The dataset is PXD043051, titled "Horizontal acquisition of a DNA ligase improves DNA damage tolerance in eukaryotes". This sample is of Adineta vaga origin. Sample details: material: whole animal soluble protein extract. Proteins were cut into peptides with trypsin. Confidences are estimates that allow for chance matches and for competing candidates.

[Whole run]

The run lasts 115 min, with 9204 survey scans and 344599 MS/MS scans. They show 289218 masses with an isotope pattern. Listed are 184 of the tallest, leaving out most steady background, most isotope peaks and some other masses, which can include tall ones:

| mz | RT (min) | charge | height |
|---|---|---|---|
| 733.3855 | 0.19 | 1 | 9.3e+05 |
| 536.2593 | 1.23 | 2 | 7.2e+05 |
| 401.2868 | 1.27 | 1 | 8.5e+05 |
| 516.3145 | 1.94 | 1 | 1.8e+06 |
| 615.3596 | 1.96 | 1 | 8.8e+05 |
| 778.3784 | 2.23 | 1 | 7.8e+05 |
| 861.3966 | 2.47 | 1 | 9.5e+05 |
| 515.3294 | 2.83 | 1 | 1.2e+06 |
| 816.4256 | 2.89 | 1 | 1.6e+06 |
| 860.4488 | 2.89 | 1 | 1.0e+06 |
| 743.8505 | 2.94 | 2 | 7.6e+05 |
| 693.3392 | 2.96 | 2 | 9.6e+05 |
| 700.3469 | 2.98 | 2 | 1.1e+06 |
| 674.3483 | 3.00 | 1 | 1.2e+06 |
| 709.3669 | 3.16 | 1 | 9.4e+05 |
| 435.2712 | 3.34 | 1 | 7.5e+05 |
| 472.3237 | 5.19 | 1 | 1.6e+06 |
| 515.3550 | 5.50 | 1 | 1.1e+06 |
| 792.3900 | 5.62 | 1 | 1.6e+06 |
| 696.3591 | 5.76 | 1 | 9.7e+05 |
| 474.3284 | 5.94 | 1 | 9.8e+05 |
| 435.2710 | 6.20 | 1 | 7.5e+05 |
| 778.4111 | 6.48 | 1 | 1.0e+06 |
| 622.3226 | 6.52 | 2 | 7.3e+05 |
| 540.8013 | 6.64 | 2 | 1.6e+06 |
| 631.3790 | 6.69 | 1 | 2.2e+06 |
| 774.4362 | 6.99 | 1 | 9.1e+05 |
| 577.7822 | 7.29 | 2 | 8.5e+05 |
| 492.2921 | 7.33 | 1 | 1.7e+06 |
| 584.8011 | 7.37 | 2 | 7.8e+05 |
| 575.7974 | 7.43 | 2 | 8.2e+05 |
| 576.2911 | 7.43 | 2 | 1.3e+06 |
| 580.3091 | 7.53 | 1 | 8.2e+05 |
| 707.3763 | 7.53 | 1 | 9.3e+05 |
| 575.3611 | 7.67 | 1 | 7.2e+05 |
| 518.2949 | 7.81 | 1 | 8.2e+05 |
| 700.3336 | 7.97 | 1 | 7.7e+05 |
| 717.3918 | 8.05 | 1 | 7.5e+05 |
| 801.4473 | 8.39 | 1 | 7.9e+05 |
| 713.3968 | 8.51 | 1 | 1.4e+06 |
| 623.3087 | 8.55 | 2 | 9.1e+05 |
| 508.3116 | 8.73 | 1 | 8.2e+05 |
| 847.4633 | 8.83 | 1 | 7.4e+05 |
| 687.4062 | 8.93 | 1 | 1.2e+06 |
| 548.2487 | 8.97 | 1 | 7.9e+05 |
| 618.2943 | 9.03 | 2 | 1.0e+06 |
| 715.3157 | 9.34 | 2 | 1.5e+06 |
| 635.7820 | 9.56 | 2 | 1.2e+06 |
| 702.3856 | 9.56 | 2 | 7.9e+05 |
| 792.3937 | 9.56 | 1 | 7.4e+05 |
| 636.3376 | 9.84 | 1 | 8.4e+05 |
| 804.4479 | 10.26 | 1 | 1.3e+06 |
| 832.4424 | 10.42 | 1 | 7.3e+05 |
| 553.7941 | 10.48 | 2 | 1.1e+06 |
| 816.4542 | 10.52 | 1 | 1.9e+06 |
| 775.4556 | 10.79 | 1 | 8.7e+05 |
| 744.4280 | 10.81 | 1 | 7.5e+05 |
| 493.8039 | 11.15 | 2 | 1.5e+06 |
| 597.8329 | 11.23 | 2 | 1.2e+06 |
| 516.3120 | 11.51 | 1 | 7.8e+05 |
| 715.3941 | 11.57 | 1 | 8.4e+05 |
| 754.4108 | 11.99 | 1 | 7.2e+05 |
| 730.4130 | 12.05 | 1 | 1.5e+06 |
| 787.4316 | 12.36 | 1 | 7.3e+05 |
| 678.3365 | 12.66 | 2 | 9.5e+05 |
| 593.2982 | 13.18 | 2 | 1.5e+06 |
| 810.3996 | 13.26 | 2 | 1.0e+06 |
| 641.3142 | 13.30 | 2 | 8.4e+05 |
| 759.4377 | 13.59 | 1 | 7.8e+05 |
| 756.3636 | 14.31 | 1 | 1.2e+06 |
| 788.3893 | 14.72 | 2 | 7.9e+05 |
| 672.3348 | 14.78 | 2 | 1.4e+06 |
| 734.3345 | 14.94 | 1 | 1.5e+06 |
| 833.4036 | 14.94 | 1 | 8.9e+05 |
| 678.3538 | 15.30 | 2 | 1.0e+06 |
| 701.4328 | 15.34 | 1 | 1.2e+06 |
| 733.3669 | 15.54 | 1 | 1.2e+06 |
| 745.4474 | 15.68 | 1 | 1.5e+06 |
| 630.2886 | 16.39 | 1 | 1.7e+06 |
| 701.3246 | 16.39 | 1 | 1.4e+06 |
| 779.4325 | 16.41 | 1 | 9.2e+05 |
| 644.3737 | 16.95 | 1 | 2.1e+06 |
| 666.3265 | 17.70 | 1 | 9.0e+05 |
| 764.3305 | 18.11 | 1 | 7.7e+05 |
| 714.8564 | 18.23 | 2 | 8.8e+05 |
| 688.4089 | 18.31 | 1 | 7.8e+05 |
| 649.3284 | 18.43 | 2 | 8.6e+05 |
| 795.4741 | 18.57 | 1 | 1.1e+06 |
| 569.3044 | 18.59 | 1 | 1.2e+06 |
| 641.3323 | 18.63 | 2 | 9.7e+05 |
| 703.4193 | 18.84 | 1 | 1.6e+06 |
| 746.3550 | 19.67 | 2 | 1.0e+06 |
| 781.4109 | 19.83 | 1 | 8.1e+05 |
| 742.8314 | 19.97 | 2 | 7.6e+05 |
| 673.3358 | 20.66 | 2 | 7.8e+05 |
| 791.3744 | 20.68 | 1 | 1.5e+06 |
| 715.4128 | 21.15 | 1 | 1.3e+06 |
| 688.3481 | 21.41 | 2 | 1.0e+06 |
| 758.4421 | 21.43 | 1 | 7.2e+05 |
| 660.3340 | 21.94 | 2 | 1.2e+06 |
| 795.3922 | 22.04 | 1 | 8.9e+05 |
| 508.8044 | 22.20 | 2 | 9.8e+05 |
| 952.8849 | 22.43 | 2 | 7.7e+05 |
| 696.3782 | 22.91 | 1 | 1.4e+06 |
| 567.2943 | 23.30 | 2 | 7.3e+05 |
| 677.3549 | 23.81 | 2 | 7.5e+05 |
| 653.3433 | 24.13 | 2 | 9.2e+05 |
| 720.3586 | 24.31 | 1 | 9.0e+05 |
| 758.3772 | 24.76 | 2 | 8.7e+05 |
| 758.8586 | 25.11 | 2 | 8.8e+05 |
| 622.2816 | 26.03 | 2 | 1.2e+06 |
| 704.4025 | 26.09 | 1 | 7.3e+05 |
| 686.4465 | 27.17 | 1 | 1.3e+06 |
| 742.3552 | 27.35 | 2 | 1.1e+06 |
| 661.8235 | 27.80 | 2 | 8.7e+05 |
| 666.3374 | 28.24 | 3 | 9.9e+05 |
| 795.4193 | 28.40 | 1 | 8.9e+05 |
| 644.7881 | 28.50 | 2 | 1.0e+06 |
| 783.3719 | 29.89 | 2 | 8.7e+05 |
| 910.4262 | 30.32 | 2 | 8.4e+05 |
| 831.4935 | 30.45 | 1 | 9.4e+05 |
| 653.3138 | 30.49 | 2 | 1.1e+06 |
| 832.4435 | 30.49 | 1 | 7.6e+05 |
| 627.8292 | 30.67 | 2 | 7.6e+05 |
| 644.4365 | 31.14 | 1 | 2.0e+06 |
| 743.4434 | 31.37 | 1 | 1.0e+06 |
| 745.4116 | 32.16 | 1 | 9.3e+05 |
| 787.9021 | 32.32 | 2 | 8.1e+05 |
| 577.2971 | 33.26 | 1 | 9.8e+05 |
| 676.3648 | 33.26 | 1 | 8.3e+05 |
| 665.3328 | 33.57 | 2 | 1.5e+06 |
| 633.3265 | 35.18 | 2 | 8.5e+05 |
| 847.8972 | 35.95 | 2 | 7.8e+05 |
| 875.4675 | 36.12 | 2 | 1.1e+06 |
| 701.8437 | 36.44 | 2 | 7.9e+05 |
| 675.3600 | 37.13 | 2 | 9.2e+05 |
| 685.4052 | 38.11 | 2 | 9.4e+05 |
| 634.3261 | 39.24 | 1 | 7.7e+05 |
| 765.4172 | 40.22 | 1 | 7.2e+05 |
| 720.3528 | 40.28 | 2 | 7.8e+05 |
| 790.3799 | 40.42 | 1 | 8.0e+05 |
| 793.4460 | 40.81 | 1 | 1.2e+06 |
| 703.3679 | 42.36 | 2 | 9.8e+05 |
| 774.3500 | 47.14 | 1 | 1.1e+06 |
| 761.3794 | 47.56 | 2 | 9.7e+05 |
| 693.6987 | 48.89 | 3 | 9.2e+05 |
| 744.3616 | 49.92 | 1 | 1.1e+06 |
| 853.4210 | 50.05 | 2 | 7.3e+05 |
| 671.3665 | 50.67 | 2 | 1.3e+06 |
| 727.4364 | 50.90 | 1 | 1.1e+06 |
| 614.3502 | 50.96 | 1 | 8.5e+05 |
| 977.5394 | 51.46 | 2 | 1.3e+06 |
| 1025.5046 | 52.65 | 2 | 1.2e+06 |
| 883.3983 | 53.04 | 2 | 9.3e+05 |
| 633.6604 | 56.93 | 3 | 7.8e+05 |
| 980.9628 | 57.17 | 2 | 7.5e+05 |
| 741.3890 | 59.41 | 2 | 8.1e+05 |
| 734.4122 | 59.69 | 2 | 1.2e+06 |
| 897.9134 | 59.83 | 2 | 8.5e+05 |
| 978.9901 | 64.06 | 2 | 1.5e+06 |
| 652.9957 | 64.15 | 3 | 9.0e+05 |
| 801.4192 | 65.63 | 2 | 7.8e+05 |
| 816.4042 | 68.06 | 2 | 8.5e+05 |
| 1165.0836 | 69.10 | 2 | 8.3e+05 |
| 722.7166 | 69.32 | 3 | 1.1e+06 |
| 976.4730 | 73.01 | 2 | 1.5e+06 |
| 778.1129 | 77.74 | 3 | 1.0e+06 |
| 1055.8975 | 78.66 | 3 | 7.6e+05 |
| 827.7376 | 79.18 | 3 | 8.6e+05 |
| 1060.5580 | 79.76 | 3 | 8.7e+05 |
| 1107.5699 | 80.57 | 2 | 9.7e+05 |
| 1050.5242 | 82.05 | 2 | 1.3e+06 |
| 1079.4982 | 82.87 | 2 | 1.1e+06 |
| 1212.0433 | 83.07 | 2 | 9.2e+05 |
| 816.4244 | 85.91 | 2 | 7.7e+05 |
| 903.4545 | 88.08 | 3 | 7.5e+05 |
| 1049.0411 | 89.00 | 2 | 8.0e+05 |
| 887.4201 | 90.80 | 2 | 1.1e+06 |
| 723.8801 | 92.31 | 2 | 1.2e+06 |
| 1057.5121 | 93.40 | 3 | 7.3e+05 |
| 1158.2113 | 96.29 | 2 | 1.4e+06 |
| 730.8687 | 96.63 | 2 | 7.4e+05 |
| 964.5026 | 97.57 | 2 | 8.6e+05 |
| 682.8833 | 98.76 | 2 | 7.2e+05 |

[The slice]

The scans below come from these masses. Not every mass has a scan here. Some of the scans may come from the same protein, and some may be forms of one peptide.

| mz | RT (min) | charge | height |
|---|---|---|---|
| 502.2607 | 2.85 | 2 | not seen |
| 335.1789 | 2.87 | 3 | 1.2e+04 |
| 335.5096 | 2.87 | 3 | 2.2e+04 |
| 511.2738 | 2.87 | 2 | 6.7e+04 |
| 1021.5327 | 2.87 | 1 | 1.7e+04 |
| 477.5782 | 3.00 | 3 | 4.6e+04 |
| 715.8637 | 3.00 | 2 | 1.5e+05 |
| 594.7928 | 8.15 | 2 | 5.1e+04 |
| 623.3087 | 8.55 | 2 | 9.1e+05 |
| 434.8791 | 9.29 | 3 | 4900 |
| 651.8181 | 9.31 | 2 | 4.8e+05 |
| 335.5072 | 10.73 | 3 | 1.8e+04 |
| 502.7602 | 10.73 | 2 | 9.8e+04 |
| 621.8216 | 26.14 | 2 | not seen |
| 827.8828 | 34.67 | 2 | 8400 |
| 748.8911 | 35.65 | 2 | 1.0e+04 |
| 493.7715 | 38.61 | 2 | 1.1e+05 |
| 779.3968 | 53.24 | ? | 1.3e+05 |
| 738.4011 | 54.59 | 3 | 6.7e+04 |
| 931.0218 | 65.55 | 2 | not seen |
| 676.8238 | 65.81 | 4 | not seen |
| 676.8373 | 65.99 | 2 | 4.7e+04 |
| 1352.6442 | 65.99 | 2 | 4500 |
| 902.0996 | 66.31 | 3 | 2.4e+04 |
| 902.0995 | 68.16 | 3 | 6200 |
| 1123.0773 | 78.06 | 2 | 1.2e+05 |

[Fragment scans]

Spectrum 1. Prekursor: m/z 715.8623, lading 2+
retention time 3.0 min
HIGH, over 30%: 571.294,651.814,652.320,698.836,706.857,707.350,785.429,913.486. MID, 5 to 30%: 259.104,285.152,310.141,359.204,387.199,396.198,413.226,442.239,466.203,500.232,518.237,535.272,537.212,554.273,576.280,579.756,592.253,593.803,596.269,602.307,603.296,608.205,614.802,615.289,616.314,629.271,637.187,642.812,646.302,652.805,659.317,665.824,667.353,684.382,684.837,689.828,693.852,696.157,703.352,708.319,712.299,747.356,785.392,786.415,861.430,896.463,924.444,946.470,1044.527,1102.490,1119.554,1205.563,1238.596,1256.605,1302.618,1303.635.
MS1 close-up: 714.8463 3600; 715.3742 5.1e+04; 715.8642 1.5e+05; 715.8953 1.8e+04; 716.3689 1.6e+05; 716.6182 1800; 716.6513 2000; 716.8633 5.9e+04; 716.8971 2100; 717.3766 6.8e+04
Fragment annotation: 413.226 is y3, 571.294 is y5, 684.382 is y6, 785.429 is y7, 913.486 is y8, 1044.527 is y9, 1302.618 is y13, 651.814 is y13++, 387.199 is b5, 518.237 is b6, 646.302 is b7, 747.356 is b8, 1119.554 is b12, 1256.605 is b13, 396.198 is y3-NH3, 554.273 is y5-NH3, 667.353 is y6-NH3, 896.463 is y8-NH3, 642.812 is y13-H2O++, 500.232 is b6-H2O, 629.271 is b7-NH3, 1238.596 is b13-H2O, 359.204 is a5, 706.857 is parent-H2O++, 707.350 is parent-NH3++, 259.104 is internal GGGS
Ranking:
* KGGGSMQTISATHR	0.99

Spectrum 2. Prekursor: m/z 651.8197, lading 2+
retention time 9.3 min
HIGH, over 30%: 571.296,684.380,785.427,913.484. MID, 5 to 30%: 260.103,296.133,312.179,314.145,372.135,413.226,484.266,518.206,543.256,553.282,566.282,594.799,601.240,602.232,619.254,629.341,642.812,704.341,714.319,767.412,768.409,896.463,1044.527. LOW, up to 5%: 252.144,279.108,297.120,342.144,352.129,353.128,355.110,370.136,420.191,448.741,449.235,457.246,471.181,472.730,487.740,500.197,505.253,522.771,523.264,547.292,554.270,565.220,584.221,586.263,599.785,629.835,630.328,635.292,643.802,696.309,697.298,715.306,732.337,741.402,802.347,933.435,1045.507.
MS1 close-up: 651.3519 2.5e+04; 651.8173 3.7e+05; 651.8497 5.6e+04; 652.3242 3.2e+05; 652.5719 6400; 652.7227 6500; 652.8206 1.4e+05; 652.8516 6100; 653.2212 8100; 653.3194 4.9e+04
Against scan 1, the neutral mass is about 128.09 Da lighter. The peaks in common include scan 1's y3, y5, y6, y7, y8 and y9. Shifted by that mass: that scan's b7 to 518.206 (b6 here).
Fragment annotation: 312.179 is y2, 413.226 is y3, 484.266 is y4, 571.296 is y5, 684.380 is y6, 785.427 is y7, 913.484 is y8, 457.246 is y8++, 1044.527 is y9, 522.771 is y9++, 566.282 is y10++, 594.799 is y11++, 518.206 is b6, 619.254 is b7, 732.337 is b8, 553.282 is y5-H2O, 554.270 is y5-NH3, 767.412 is y7-H2O, 768.409 is y7-NH3, 896.463 is y8-NH3, 448.741 is y8-NH3++, 372.135 is b5-H2O, 500.197 is b6-H2O, 601.240 is b7-H2O, 602.232 is b7-NH3, 714.319 is b8-H2O, 715.306 is b8-NH3, 802.347 is b9-NH3, 704.341 is a8, 642.812 is parent-H2O++
Ranking:
* GGGSMQTISATHR	0.99

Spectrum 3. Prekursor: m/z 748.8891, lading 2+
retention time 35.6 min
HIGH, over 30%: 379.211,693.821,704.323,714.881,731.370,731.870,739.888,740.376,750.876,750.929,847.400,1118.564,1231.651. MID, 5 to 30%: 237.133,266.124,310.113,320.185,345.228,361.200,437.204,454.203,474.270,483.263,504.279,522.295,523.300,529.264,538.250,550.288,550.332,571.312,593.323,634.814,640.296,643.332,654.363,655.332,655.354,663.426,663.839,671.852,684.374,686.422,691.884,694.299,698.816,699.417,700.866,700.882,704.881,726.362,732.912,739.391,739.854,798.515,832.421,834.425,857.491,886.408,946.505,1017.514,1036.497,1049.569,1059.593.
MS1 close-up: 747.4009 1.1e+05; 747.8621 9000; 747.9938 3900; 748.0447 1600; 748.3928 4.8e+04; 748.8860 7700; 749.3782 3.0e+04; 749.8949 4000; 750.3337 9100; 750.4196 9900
Fragment annotation: 345.228 is y3, 474.270 is y4, 686.422 is y6, 857.491 is y8, 1017.514 is y9, 1118.564 is y10, 1231.651 is y11, 266.124 is b2, 379.211 is b3, 640.296 is b5, 671.852 is y12-NH3++, 361.200 is b3-H2O, 739.888 is parent-H2O++, 740.376 is parent-NH3++
Ranking:
* HQLTC(cam)NGVLEGIR	0.99

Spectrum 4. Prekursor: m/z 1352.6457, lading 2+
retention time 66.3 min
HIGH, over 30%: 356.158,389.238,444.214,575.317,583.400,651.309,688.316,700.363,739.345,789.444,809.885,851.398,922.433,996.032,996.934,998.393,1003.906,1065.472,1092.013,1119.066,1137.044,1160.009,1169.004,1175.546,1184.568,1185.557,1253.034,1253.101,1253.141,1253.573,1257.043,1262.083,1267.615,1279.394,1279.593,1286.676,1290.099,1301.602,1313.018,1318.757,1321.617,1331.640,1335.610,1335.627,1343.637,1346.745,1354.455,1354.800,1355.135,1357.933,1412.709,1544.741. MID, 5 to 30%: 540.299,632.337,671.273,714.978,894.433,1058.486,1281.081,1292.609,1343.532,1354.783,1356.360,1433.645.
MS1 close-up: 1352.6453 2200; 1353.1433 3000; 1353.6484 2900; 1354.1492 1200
Fragment annotation: 389.238 is y3, 575.317 is y4, 632.337 is y5, 1412.709 is y13, 671.273 is b6, 1058.486 is b9, 1065.472 is b20++, 1279.593 is b23++, 809.885 is b15-H2O++, 1343.637 is parent-H2O++
Ranking:
* AEAHFDIHHYAGTVSYTATGWLEK	0.90

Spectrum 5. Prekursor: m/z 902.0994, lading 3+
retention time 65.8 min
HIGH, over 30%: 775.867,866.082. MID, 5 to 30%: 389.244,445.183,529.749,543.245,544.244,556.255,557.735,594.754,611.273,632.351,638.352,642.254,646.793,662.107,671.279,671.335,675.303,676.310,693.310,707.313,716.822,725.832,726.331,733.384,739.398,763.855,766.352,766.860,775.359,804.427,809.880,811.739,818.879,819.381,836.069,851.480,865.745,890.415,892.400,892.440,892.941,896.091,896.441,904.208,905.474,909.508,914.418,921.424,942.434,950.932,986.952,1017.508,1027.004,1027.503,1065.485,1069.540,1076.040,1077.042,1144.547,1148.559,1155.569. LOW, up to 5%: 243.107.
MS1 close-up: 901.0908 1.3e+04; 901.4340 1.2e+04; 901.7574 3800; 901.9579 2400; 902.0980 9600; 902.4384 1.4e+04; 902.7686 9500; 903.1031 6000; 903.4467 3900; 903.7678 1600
Same neutral mass as scan 4, at another charge and at about the same time. The peaks in common include that scan's b6, b20++, y3 and y5.
Fragment annotation: 389.244 is y3, 632.351 is y5, 733.384 is y6, 804.427 is y7, 905.474 is y8, 1155.569 is y10, 892.440 is y16++, 1017.508 is y18++, 1148.559 is y20++, 556.255 is b5, 671.279 is b6, 921.424 is b8, 529.749 is b9++, 611.273 is b10++, 646.793 is b11++, 675.303 is b12++, 725.832 is b13++, 775.359 is b14++, 818.879 is b15++, 950.932 is b17++, 1065.485 is b20++, 766.352 is b7-H2O, 716.822 is b13-H2O++, 809.880 is b15-H2O++, 896.091 is parent-H2O+++, 726.331 is b13++ isotope, 892.941 is y16++ isotope
Ranking:
* AEAHFDIHHYAGTVSYTATGWLEK	0.99

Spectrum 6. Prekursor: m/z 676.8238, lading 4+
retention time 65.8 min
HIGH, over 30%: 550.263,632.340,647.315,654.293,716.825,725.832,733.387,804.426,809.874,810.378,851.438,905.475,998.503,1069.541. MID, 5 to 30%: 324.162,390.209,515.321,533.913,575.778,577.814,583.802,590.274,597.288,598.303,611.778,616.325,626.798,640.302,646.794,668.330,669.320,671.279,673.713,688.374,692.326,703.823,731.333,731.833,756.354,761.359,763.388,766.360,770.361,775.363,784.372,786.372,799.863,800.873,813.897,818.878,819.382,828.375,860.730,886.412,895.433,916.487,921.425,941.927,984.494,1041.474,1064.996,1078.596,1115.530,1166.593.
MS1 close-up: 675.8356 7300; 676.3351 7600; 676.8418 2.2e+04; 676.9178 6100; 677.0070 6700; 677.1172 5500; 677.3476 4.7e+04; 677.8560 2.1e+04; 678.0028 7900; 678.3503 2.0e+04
The same neutral mass as scan 5, in a different charge state and at about the same time. The peaks in common include scan 5's b11++, b13++, b14++, b15++, y5, y6, y7 and y8.
Fragment annotation: 632.340 is y5, 733.387 is y6, 804.426 is y7, 905.475 is y8, 671.279 is b6, 784.372 is b7, 921.425 is b8, 646.794 is b11++, 725.832 is b13++, 775.363 is b14++, 818.878 is b15++, 810.378 is b22+++, 766.360 is b7-H2O, 716.825 is b13-H2O++, 809.874 is b15-H2O++, 941.927 is b17-H2O++, 819.382 is b15++ isotope
Ranking:
* AEAHFDIHHYAGTVSYTATGWLEK	0.99
Probably mixed in: WPAFYNALSQR, 2+, precursor 676.84. Ions: 390.209 is y3, 688.374 is y6, 851.438 is y7, 998.503 is y8, 1069.541 is y9, 1166.593 is y10

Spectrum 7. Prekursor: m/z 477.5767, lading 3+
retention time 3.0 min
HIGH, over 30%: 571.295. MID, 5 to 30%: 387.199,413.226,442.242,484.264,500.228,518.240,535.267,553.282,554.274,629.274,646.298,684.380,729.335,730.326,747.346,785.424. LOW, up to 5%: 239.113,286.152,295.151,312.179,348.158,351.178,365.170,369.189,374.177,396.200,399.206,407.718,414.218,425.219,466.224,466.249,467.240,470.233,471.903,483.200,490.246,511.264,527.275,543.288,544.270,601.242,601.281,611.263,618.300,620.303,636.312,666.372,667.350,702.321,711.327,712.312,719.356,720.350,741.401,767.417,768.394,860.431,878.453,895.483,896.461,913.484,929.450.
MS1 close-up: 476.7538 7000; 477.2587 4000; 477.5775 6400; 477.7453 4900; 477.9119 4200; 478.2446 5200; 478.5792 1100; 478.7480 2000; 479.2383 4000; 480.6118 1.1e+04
Same neutral mass as scan 1, at another charge and at about the same time. The peaks in common include that scan's b6, b7, b8, y3, y5, y6, y7 and y8.
Fragment annotation: 312.179 is y2, 413.226 is y3, 484.264 is y4, 571.295 is y5, 286.152 is y5++, 684.380 is y6, 785.424 is y7, 913.484 is y8, 387.199 is b5, 518.240 is b6, 646.298 is b7, 747.346 is b8, 374.177 is b8++, 860.431 is b9, 295.151 is y2-NH3, 396.200 is y3-NH3, 466.249 is y4-H2O, 467.240 is y4-NH3, 553.282 is y5-H2O, 554.274 is y5-NH3, 666.372 is y6-H2O, 667.350 is y6-NH3, 767.417 is y7-H2O, 768.394 is y7-NH3, 895.483 is y8-H2O, 896.461 is y8-NH3, 369.189 is b5-H2O, 500.228 is b6-H2O, 629.274 is b7-NH3, 729.335 is b8-H2O, 730.326 is b8-NH3, 365.170 is b8-H2O++, 929.450 is b10-H2O, 490.246 is a6, 618.300 is a7, 719.356 is a8, 471.903 is parent-NH3+++, 239.113 is internal TH
Ranking:
* KGGGSMQTISATHR	0.99

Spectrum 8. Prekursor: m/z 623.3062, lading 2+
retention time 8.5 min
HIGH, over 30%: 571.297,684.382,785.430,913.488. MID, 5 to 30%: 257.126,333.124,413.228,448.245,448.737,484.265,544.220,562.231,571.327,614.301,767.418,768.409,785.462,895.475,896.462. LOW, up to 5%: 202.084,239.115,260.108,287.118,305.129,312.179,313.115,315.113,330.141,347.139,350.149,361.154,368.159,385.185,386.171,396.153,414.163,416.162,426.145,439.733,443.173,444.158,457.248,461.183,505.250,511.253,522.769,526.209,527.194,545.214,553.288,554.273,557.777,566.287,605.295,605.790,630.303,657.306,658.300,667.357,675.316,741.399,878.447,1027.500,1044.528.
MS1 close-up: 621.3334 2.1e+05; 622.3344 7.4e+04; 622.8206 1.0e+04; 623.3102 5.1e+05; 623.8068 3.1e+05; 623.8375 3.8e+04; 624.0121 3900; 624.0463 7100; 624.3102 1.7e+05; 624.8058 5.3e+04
Against scan 2, the neutral mass is about 57.03 Da lighter. Shared peaks include scan 2's y5, y6, y7, y8, y8++, y9, y9++ and y10++. Shifted by that mass: scan 2's b6 to 461.183 (b5 here), b7 to 562.231 (b6 here), b8 to 675.316 (b7 here).
Fragment annotation: 312.179 is y2, 413.228 is y3, 484.265 is y4, 571.297 is y5, 684.382 is y6, 785.430 is y7, 913.488 is y8, 457.248 is y8++, 1044.528 is y9, 522.769 is y9++, 566.287 is y10++, 202.084 is b3, 333.124 is b4, 461.183 is b5, 562.231 is b6, 675.316 is b7, 553.288 is y5-H2O, 554.273 is y5-NH3, 667.357 is y6-NH3, 767.418 is y7-H2O, 768.409 is y7-NH3, 895.475 is y8-H2O, 896.462 is y8-NH3, 448.245 is y8-H2O++, 448.737 is y8-NH3++, 1027.500 is y9-NH3, 557.777 is y10-NH3++, 315.113 is b4-H2O, 443.173 is b5-H2O, 444.158 is b5-NH3, 544.220 is b6-H2O, 657.306 is b7-H2O, 305.129 is a4, 614.301 is parent-H2O++, 239.115 is internal TH, 260.108 is internal MQ, 347.139 is internal SMQ, 361.154 is internal MQT
Ranking:
* GGSMQTISATHR	0.99

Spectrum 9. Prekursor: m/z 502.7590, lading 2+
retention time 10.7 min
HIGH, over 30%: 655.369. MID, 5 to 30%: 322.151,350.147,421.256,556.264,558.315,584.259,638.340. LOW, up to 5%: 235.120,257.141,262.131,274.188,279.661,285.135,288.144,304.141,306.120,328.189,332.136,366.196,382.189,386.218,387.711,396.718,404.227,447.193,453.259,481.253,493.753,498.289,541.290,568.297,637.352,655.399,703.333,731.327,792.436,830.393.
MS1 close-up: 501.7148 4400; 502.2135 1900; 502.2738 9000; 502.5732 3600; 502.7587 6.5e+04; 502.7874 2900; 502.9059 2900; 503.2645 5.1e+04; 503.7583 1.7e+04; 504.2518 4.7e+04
Fragment annotation: 274.188 is y2, 421.256 is y3, 558.315 is y4, 279.661 is y4++, 655.369 is y5, 328.189 is y5++, 396.718 is y6++, 350.147 is b3, 584.259 is b5, 731.327 is b6, 830.393 is b7, 404.227 is y3-NH3, 541.290 is y4-NH3, 638.340 is y5-NH3, 332.136 is b3-H2O, 322.151 is a3, 556.264 is a5, 703.333 is a6, 493.753 is parent-H2O++, 235.120 is internal HP, 257.141 is internal HF-CO, 285.135 is internal HF, 382.189 is internal PHF, 481.253 is internal PHFV
Ranking:
* (pyro)-QTHPHFVR	0.99

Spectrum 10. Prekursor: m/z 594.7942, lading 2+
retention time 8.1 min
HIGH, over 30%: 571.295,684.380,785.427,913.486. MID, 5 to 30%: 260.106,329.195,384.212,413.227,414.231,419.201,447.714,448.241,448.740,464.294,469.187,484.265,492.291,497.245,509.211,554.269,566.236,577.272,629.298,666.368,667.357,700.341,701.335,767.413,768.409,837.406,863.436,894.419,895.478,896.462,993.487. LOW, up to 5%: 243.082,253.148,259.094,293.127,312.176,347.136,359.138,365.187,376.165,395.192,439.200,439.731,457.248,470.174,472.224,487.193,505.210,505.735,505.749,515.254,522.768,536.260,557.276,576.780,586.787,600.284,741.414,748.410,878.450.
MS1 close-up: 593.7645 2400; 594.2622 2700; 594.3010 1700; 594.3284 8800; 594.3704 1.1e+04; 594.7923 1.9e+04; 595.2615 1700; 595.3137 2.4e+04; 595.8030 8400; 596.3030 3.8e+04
Compared with scan 8, the neutral mass is about 57.02 Da lighter. The peaks in common include that scan's y3, y4, y5, y6, y7, y8, y8++ and y9++. Moved by the same mass: that scan's b6 to 505.210 (b5 here).
Fragment annotation: 312.176 is y2, 413.227 is y3, 484.265 is y4, 571.295 is y5, 684.380 is y6, 785.427 is y7, 913.486 is y8, 457.248 is y8++, 522.768 is y9++, 505.210 is b5, 554.269 is y5-NH3, 666.368 is y6-H2O, 667.357 is y6-NH3, 767.413 is y7-H2O, 768.409 is y7-NH3, 384.212 is y7-H2O++, 895.478 is y8-H2O, 896.462 is y8-NH3, 448.241 is y8-H2O++, 448.740 is y8-NH3++, 557.276 is y10-H2O++, 487.193 is b5-H2O, 600.284 is b6-H2O, 260.106 is internal MQ
Ranking:
* GSMQTISATHR	0.99

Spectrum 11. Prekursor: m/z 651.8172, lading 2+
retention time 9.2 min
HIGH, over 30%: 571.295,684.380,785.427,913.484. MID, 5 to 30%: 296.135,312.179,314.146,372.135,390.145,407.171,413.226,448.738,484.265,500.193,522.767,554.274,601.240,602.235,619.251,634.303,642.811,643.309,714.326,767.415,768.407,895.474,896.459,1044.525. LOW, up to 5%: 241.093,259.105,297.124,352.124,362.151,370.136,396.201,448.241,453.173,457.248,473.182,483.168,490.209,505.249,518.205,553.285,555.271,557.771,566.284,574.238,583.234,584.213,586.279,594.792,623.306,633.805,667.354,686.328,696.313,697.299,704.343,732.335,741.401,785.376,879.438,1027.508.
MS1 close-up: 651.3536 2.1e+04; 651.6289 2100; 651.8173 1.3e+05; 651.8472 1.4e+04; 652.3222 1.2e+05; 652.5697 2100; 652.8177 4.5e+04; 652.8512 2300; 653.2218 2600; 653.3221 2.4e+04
Same precursor as scan 2 and at about the same time. Shared peaks include that scan's y6, y7, y8, y8++, y9, y9++, y10++ and y11++.
Fragment annotation: 312.179 is y2, 413.226 is y3, 484.265 is y4, 571.295 is y5, 684.380 is y6, 785.427 is y7, 913.484 is y8, 457.248 is y8++, 1044.525 is y9, 522.767 is y9++, 566.284 is y10++, 594.792 is y11++, 623.306 is y12++, 259.105 is b4, 390.145 is b5, 518.205 is b6, 619.251 is b7, 732.335 is b8, 396.201 is y3-NH3, 553.285 is y5-H2O, 554.274 is y5-NH3, 667.354 is y6-NH3, 767.415 is y7-H2O, 768.407 is y7-NH3, 895.474 is y8-H2O, 896.459 is y8-NH3, 448.241 is y8-H2O++, 448.738 is y8-NH3++, 1027.508 is y9-NH3, 557.771 is y10-NH3++, 586.279 is y11-NH3++, 241.093 is b4-H2O, 372.135 is b5-H2O, 500.193 is b6-H2O, 601.240 is b7-H2O, 714.326 is b8-H2O, 362.151 is a5, 490.209 is a6, 704.343 is a8, 642.811 is parent-H2O++, 643.309 is parent-NH3++
Ranking:
* GGGSMQTISATHR	0.99

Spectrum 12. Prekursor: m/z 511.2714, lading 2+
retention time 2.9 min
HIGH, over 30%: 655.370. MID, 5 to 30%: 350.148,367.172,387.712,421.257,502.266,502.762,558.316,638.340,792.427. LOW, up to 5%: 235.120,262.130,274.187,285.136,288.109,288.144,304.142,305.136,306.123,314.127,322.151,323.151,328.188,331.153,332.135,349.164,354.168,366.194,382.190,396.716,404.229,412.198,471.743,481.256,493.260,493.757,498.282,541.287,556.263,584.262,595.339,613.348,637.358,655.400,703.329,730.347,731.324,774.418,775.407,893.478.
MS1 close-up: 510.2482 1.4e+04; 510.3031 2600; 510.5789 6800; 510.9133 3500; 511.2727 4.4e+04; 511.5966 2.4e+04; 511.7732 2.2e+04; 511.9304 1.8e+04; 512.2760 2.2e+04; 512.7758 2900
Relative to scan 9, the neutral mass is about 17.02 Da heavier. Shared peaks include that scan's y2, y3, y4, y5, y5++ and y6++. Moved by the same mass: scan 9's b3 to 367.172.
Fragment annotation: 274.187 is y2, 421.257 is y3, 558.316 is y4, 655.370 is y5, 328.188 is y5++, 792.427 is y6, 396.716 is y6++, 893.478 is y7, 367.172 is b3, 404.229 is y3-NH3, 541.287 is y4-NH3, 638.340 is y5-NH3, 775.407 is y6-NH3, 349.164 is b3-H2O, 350.148 is b3-NH3, 584.262 is b5-NH3, 730.347 is b6-H2O, 731.324 is b6-NH3, 502.266 is parent-H2O++, 502.762 is parent-NH3++, 235.120 is internal HP, 285.136 is internal HF, 382.190 is internal PHF, 481.256 is internal PHFV
Ranking:
* QTHPHFVR	0.99

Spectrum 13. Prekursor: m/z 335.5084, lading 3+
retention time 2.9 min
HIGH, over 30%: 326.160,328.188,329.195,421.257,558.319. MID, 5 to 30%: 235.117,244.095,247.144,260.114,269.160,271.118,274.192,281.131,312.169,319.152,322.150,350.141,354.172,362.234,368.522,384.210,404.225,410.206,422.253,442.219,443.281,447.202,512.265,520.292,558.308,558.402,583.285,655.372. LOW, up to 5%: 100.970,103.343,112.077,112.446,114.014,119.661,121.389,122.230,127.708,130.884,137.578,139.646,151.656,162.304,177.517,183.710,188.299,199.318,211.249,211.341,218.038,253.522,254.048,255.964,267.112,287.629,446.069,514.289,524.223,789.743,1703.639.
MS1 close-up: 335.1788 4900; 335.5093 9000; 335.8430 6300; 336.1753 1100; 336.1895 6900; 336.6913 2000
The same neutral mass as scan 9, in a different charge state, but 8 min earlier. Shared peaks include scan 9's b3, y2, y3, y4, y5 and y5++.
Fragment annotation: 274.192 is y2, 421.257 is y3, 558.319 is y4, 655.372 is y5, 328.188 is y5++, 350.141 is b3, 447.202 is b4, 404.225 is y3-NH3, 322.150 is a3
Ranking:
* (pyro)-QTHPHFVR	0.90

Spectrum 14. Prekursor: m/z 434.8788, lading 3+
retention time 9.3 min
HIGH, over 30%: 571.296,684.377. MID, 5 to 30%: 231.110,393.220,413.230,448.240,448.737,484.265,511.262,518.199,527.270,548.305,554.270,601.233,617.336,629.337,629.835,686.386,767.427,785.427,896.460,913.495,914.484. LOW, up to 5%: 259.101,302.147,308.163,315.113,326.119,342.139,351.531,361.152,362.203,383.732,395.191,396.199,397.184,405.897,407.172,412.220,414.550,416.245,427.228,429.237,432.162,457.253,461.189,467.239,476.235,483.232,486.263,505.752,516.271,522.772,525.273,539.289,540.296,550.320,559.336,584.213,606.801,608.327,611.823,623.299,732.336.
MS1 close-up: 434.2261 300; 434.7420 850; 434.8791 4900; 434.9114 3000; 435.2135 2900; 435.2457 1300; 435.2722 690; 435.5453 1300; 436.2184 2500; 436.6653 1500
The same neutral mass as scan 11, in a different charge state and at about the same time. Shared peaks include that scan's y4, y5, y6, y7, y8, y8++, y9++ and y12++.
Fragment annotation: 413.230 is y3, 484.265 is y4, 571.296 is y5, 684.377 is y6, 785.427 is y7, 393.220 is y7++, 913.495 is y8, 457.253 is y8++, 522.772 is y9++, 623.299 is y12++, 259.101 is b4, 518.199 is b6, 732.336 is b8, 396.199 is y3-NH3, 467.239 is y4-NH3, 554.270 is y5-NH3, 767.427 is y7-H2O, 896.460 is y8-NH3, 448.240 is y8-H2O++, 448.737 is y8-NH3++, 601.233 is b7-H2O, 231.110 is a4, 361.152 is internal MQT, 397.184 is internal SATH
Ranking:
* GGGSMQTISATHR	0.99

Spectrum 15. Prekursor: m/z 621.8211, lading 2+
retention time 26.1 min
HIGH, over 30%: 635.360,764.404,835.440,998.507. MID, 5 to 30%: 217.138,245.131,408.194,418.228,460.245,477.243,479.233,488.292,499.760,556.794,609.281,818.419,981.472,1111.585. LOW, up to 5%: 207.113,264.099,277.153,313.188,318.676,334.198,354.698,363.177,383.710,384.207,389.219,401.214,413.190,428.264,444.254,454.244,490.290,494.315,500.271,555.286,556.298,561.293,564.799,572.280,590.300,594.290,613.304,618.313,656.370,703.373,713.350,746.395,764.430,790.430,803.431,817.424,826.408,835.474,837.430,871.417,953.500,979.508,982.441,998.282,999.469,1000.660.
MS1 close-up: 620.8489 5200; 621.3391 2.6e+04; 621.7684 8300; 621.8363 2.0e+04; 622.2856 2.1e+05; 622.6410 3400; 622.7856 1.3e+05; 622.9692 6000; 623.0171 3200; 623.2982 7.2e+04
Fragment annotation: 488.292 is y3, 635.360 is y4, 764.404 is y5, 835.440 is y6, 418.228 is y6++, 998.507 is y7, 499.760 is y7++, 1111.585 is y8, 556.298 is y8++, 245.131 is b2, 408.194 is b3, 479.233 is b4, 746.395 is y5-H2O, 817.424 is y6-H2O, 818.419 is y6-NH3, 981.472 is y7-NH3, 217.138 is a2, 613.304 is parent-NH3++, 277.153 is internal IY
Ranking:
* MIYAEFK(cam)QR	0.70

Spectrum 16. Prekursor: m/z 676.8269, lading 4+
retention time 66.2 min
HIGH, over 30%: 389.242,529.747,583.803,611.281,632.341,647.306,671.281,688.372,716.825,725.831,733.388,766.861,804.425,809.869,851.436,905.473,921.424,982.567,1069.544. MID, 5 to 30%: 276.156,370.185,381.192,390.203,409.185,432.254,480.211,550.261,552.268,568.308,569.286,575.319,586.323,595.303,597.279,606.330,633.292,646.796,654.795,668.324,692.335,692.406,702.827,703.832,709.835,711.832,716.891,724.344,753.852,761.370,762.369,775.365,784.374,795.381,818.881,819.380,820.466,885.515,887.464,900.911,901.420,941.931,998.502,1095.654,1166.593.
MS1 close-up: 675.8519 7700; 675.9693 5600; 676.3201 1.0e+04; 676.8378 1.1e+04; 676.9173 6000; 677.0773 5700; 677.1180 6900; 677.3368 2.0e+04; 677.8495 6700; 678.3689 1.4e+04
Same neutral mass as scan 4, in a different charge state and at about the same time. The peaks in common include scan 4's b6, y3, y4 and y5.
Fragment annotation: 276.156 is y2, 389.242 is y3, 575.319 is y4, 632.341 is y5, 733.388 is y6, 804.425 is y7, 905.473 is y8, 595.303 is y16+++, 409.185 is b4, 671.281 is b6, 784.374 is b7, 921.424 is b8, 529.747 is b9++, 611.281 is b10++, 646.796 is b11++, 725.831 is b13++, 775.365 is b14++, 818.881 is b15++, 887.464 is y8-H2O, 569.286 is y10-H2O++, 716.825 is b13-H2O++, 809.869 is b15-H2O++, 941.931 is b17-H2O++, 381.192 is a4, 819.380 is b15++ isotope
Ranking:
* AEAHFDIHHYAGTVSYTATGWLEK	0.99
Probably mixed in: WPAFYNALSQR, 2+, precursor 676.84. Ions: 688.372 is y6, 851.436 is y7, 998.502 is y8, 1069.544 is y9, 1166.593 is y10

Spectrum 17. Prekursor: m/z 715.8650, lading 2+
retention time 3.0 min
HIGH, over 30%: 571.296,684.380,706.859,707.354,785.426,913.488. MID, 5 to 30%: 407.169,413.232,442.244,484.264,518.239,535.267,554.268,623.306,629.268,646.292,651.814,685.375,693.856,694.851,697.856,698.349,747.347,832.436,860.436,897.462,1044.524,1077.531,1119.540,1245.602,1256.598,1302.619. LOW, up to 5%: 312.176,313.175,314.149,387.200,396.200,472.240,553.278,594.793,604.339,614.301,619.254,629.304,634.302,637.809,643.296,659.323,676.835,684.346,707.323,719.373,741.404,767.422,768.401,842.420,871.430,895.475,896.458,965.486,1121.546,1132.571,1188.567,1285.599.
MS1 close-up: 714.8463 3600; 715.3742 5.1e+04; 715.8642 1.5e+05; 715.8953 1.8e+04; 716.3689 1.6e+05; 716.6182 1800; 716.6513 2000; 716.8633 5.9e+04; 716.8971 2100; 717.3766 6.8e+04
Same precursor as scan 1 and at about the same time. Recurring here: scan 1's y3, y5, y6, y7, y8, y9, y13 and y13++.
Fragment annotation: 312.176 is y2, 413.232 is y3, 484.264 is y4, 571.296 is y5, 684.380 is y6, 785.426 is y7, 913.488 is y8, 1044.524 is y9, 1188.567 is y11, 594.793 is y11++, 1245.602 is y12, 623.306 is y12++, 1302.619 is y13, 651.814 is y13++, 387.200 is b5, 518.239 is b6, 646.292 is b7, 747.347 is b8, 860.436 is b9, 1119.540 is b12, 1256.598 is b13, 396.200 is y3-NH3, 553.278 is y5-H2O, 554.268 is y5-NH3, 767.422 is y7-H2O, 768.401 is y7-NH3, 895.475 is y8-H2O, 896.458 is y8-NH3, 614.301 is y12-H2O++, 1285.599 is y13-NH3, 643.296 is y13-NH3++, 629.268 is b7-NH3, 842.420 is b9-H2O, 832.436 is a9, 706.859 is parent-H2O++, 707.354 is parent-NH3++
Ranking:
* KGGGSMQTISATHR	0.99

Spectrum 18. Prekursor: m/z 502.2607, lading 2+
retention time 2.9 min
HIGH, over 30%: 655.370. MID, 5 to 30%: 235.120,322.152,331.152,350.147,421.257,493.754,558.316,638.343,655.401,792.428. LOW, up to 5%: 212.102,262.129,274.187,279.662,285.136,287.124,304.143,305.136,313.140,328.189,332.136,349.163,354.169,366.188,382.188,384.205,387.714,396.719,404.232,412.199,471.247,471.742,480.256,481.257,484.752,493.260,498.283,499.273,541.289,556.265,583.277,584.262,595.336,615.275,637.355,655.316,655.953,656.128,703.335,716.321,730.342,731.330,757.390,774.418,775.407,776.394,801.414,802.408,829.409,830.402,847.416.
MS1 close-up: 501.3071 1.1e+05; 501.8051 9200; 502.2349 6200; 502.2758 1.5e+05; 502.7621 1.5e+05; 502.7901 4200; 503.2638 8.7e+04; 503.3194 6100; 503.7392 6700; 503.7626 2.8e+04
Compared with scan 12, the neutral mass is about 18.02 Da lighter. Recurring here: scan 12's y2, y3, y4, y5, y5++, y6 and y6++.
Fragment annotation: 274.187 is y2, 421.257 is y3, 558.316 is y4, 279.662 is y4++, 655.370 is y5, 328.189 is y5++, 792.428 is y6, 396.719 is y6++, 212.102 is b2, 349.163 is b3, 583.277 is b5, 730.342 is b6, 829.409 is b7, 404.232 is y3-NH3, 541.289 is y4-NH3, 638.343 is y5-NH3, 775.407 is y6-NH3, 331.152 is b3-H2O, 332.136 is b3-NH3, 801.414 is a7, 493.260 is parent-H2O++, 493.754 is parent-NH3++, 235.120 is internal HP, 285.136 is internal HF, 382.188 is internal PHF, 384.205 is internal HFV, 481.257 is internal PHFV
Ranking:
* QT(-h2o)HPHFVR	0.90

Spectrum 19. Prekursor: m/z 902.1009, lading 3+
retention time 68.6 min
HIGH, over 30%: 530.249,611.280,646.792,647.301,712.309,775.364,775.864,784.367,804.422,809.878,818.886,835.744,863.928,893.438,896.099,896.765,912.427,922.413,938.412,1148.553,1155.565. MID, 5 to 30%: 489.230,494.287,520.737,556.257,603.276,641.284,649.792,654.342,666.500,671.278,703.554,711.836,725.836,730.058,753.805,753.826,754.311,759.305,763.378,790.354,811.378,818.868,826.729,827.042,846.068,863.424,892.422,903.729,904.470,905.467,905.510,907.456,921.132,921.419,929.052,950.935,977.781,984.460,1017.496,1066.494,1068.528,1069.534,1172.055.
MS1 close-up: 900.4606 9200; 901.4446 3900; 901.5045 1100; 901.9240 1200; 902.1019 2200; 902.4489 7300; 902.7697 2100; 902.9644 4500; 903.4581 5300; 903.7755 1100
Same neutral mass as scan 16, in a different charge state, but 2 min later. Shared peaks include scan 16's b8, b10++, b11++, b13++, b14++, b15++, y7 and y8.
Fragment annotation: 804.422 is y7, 905.467 is y8, 1068.528 is y9, 1155.565 is y10, 892.422 is y16++, 1017.496 is y18++, 1148.553 is y20++, 556.257 is b5, 671.278 is b6, 784.367 is b7, 921.419 is b8, 611.280 is b10++, 646.792 is b11++, 725.836 is b13++, 775.364 is b14++, 818.886 is b15++, 950.935 is b17++, 1066.494 is y19-NH3++, 520.737 is b9-H2O++, 809.878 is b15-H2O++, 896.099 is parent-H2O+++, 1069.534 is y9 isotope
Ranking:
* AEAHFDIHHYAGTVSYTATGWLEK	0.99

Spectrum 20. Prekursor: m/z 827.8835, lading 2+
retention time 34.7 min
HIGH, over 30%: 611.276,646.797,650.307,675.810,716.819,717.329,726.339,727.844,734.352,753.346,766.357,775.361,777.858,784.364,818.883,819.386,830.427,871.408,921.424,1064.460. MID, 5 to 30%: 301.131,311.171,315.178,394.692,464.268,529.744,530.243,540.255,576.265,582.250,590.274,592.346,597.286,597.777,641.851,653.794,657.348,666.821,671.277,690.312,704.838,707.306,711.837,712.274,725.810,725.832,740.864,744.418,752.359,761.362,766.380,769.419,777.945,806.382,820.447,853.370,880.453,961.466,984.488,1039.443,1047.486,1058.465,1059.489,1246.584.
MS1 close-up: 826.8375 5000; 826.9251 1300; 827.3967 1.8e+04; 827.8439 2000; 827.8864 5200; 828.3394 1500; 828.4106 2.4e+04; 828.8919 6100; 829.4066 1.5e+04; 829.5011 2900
Relative to scan 6, this peptide measures about 1049.51 Da lighter. Recurring here: scan 6's b6, b7, b8, b11++, b13++ and b14++.
Fragment annotation: 597.286 is y6, 734.352 is y7, 871.408 is y8, 984.488 is y9, 1246.584 is y11, 727.844 is y13++, 671.277 is b6, 784.364 is b7, 921.424 is b8, 1058.465 is b9, 529.744 is b9++, 611.276 is b10++, 646.797 is b11++, 725.832 is b13++, 775.361 is b14++, 766.357 is b7-H2O, 716.819 is b13-H2O++, 818.883 is parent-H2O++, 301.131 is internal HY, 530.243 is b9++ isotope, 726.339 is b13++ isotope, 819.386 is parent-H2O++ isotope
Ranking:
* AEAHFDIHHYAGTVS	0.99

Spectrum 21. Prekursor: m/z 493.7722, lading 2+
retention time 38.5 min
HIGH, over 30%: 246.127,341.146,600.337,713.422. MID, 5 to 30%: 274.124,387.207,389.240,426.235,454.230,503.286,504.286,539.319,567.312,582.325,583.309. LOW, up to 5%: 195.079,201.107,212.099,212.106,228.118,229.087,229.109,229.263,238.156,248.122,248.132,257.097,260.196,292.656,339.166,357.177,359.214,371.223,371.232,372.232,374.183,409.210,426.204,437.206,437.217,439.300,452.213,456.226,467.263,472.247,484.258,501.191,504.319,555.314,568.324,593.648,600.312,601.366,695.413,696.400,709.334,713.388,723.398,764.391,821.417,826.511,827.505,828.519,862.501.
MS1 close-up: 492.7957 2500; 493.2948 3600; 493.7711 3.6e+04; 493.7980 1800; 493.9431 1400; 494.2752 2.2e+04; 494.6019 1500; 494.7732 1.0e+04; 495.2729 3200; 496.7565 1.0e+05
Fragment annotation: 260.196 is y2, 389.240 is y3, 503.286 is y4, 600.337 is y5, 713.422 is y6, 826.511 is y7, 274.124 is b2, 387.207 is b3, 484.258 is b4, 371.232 is y3-H2O, 582.325 is y5-H2O, 583.309 is y5-NH3, 695.413 is y6-H2O, 696.400 is y6-NH3, 709.334 is b6-H2O, 246.127 is a2, 359.214 is a3, 212.106 is internal PN, 339.166 is internal NEI-H2O, 341.146 is internal PNE, 357.177 is internal NEI, 454.230 is internal IPNE
Ranking:
* C(cam)IIPNEIK	0.65
* C(cam)IIPNELK	0.35
Leucine and isoleucine cannot be told apart here.

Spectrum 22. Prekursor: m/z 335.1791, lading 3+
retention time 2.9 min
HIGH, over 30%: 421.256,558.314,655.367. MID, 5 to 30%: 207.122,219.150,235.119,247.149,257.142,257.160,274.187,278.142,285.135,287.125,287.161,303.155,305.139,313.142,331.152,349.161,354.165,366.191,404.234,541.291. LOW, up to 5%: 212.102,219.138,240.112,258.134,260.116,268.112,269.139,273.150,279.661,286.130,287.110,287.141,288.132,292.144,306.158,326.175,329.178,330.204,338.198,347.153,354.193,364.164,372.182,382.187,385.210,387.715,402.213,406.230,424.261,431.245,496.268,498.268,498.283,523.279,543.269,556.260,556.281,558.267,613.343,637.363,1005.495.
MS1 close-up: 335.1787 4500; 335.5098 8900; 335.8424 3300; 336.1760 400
Same neutral mass as scan 18, at another charge and at about the same time. Recurring here: that scan's b2, b3, y2, y3, y4, y4++ and y5.
Fragment annotation: 274.187 is y2, 421.256 is y3, 558.314 is y4, 279.661 is y4++, 655.367 is y5, 212.102 is b2, 349.161 is b3, 292.144 is b5++, 257.160 is y2-NH3, 541.291 is y4-NH3, 331.152 is b3-H2O, 329.178 is parent-H2O+++, 207.122 is internal HP-CO, 235.119 is internal HP, 257.142 is internal HF-CO, 285.135 is internal HF, 382.187 is internal PHF
Ranking:
* QT(-h2o)HPHFVR	0.75

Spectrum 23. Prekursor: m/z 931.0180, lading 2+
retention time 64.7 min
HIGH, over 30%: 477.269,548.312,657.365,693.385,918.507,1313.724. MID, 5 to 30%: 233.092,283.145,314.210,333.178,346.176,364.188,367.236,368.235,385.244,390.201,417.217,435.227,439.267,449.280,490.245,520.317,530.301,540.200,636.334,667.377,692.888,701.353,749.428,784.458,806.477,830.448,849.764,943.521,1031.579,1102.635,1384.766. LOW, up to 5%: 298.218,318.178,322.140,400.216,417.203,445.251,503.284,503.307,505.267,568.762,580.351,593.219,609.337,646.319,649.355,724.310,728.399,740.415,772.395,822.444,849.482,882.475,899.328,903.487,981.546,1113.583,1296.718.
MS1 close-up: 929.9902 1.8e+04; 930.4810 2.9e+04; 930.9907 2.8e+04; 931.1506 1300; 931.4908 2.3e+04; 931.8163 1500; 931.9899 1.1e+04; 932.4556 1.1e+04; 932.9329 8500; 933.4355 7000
Fragment annotation: 333.178 is y3, 636.334 is y6, 918.507 is y8, 1031.579 is y9, 1102.635 is y10, 1313.724 is y12, 657.365 is y12++, 1384.766 is y13, 692.888 is y13++, 749.428 is y14++, 849.482 is y16++, 364.188 is b3, 477.269 is b4, 548.312 is b5, 830.448 is b8, 943.521 is b9, 822.444 is b15++, 1296.718 is y12-NH3, 740.415 is y14-H2O++, 233.092 is b2-H2O, 346.176 is b3-H2O, 530.301 is b5-H2O, 449.280 is a4, 520.317 is a5, 314.210 is internal SIL, 385.244 is internal SILA
Ranking:
* YSILAPNAIPK(cam)GFVDAK	0.75

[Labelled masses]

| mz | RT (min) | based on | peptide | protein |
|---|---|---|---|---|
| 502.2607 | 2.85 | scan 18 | QT(-h2o)HPHFVR | Myosin heavy chain (A0A814KYG7) |
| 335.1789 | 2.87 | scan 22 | QT(-h2o)HPHFVR (uncertain) | Myosin heavy chain (A0A814KYG7), if the peptide is right |
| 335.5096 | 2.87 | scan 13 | (pyro)-QTHPHFVR | Myosin heavy chain (A0A814KYG7) |
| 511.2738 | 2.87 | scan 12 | QTHPHFVR | Myosin heavy chain (A0A814KYG7) |
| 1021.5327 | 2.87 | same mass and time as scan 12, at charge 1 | QTHPHFVR | Myosin heavy chain (A0A814KYG7) |
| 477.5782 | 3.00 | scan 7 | KGGGSMQTISATHR | Myosin heavy chain (A0A814KYG7) |
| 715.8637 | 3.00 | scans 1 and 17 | KGGGSMQTISATHR | Myosin heavy chain (A0A814KYG7) |
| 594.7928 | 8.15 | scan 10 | GSMQTISATHR | Myosin heavy chain (A0A814KYG7) |
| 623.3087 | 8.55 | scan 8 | GGSMQTISATHR | Myosin heavy chain (A0A814KYG7) |
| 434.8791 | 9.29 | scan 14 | GGGSMQTISATHR | Myosin heavy chain (A0A814KYG7) |
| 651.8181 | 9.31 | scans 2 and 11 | GGGSMQTISATHR | Myosin heavy chain (A0A814KYG7) |
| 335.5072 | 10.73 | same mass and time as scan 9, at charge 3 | (pyro)-QTHPHFVR | Myosin heavy chain (A0A814KYG7) |
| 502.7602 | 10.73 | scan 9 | (pyro)-QTHPHFVR | Myosin heavy chain (A0A814KYG7) |
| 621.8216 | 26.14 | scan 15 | MIYAEFK(cam)QR (uncertain) | Myosin heavy chain (A0A814KYG7), if the peptide is right |
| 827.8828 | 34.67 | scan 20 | AEAHFDIHHYAGTVS | Myosin heavy chain (A0A814KYG7) |
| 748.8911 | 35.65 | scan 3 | HQLTC(cam)NGVLEGIR | Myosin heavy chain (A0A814KYG7) |
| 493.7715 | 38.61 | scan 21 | C(cam)IIPNEIK (I or L uncertain) | Myosin heavy chain (A0A814KYG7) |
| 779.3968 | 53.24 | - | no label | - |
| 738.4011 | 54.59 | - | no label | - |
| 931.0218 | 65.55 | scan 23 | YSILAPNAIPK(cam)GFVDAK (uncertain) | Myosin heavy chain (A0A814KYG7), if the peptide is right |
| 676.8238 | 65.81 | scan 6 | AEAHFDIHHYAGTVSYTATGWLEK | Myosin heavy chain (A0A814KYG7) |
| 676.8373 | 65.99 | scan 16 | AEAHFDIHHYAGTVSYTATGWLEK | Myosin heavy chain (A0A814KYG7) |
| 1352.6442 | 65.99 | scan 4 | AEAHFDIHHYAGTVSYTATGWLEK | Myosin heavy chain (A0A814KYG7) |
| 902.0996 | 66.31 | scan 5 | AEAHFDIHHYAGTVSYTATGWLEK | Myosin heavy chain (A0A814KYG7) |
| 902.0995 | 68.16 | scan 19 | AEAHFDIHHYAGTVSYTATGWLEK | Myosin heavy chain (A0A814KYG7) |
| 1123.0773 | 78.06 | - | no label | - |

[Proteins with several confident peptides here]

- Scans 1, 2, 3, 4, 5, 6, 7, 8, 9, 10, 11, 12, 13, 14, 16, 17, 18, 19, 20 and 21: 9 peptides of Myosin heavy chain (EDS130_LOCUS17796, A0A814KYG7, Adineta ricciae). These scans cover residues 580-603, 646-659, 671-686 and 698-710 of its 2309 residues. Scans 15, 22 and 23 may belong here too.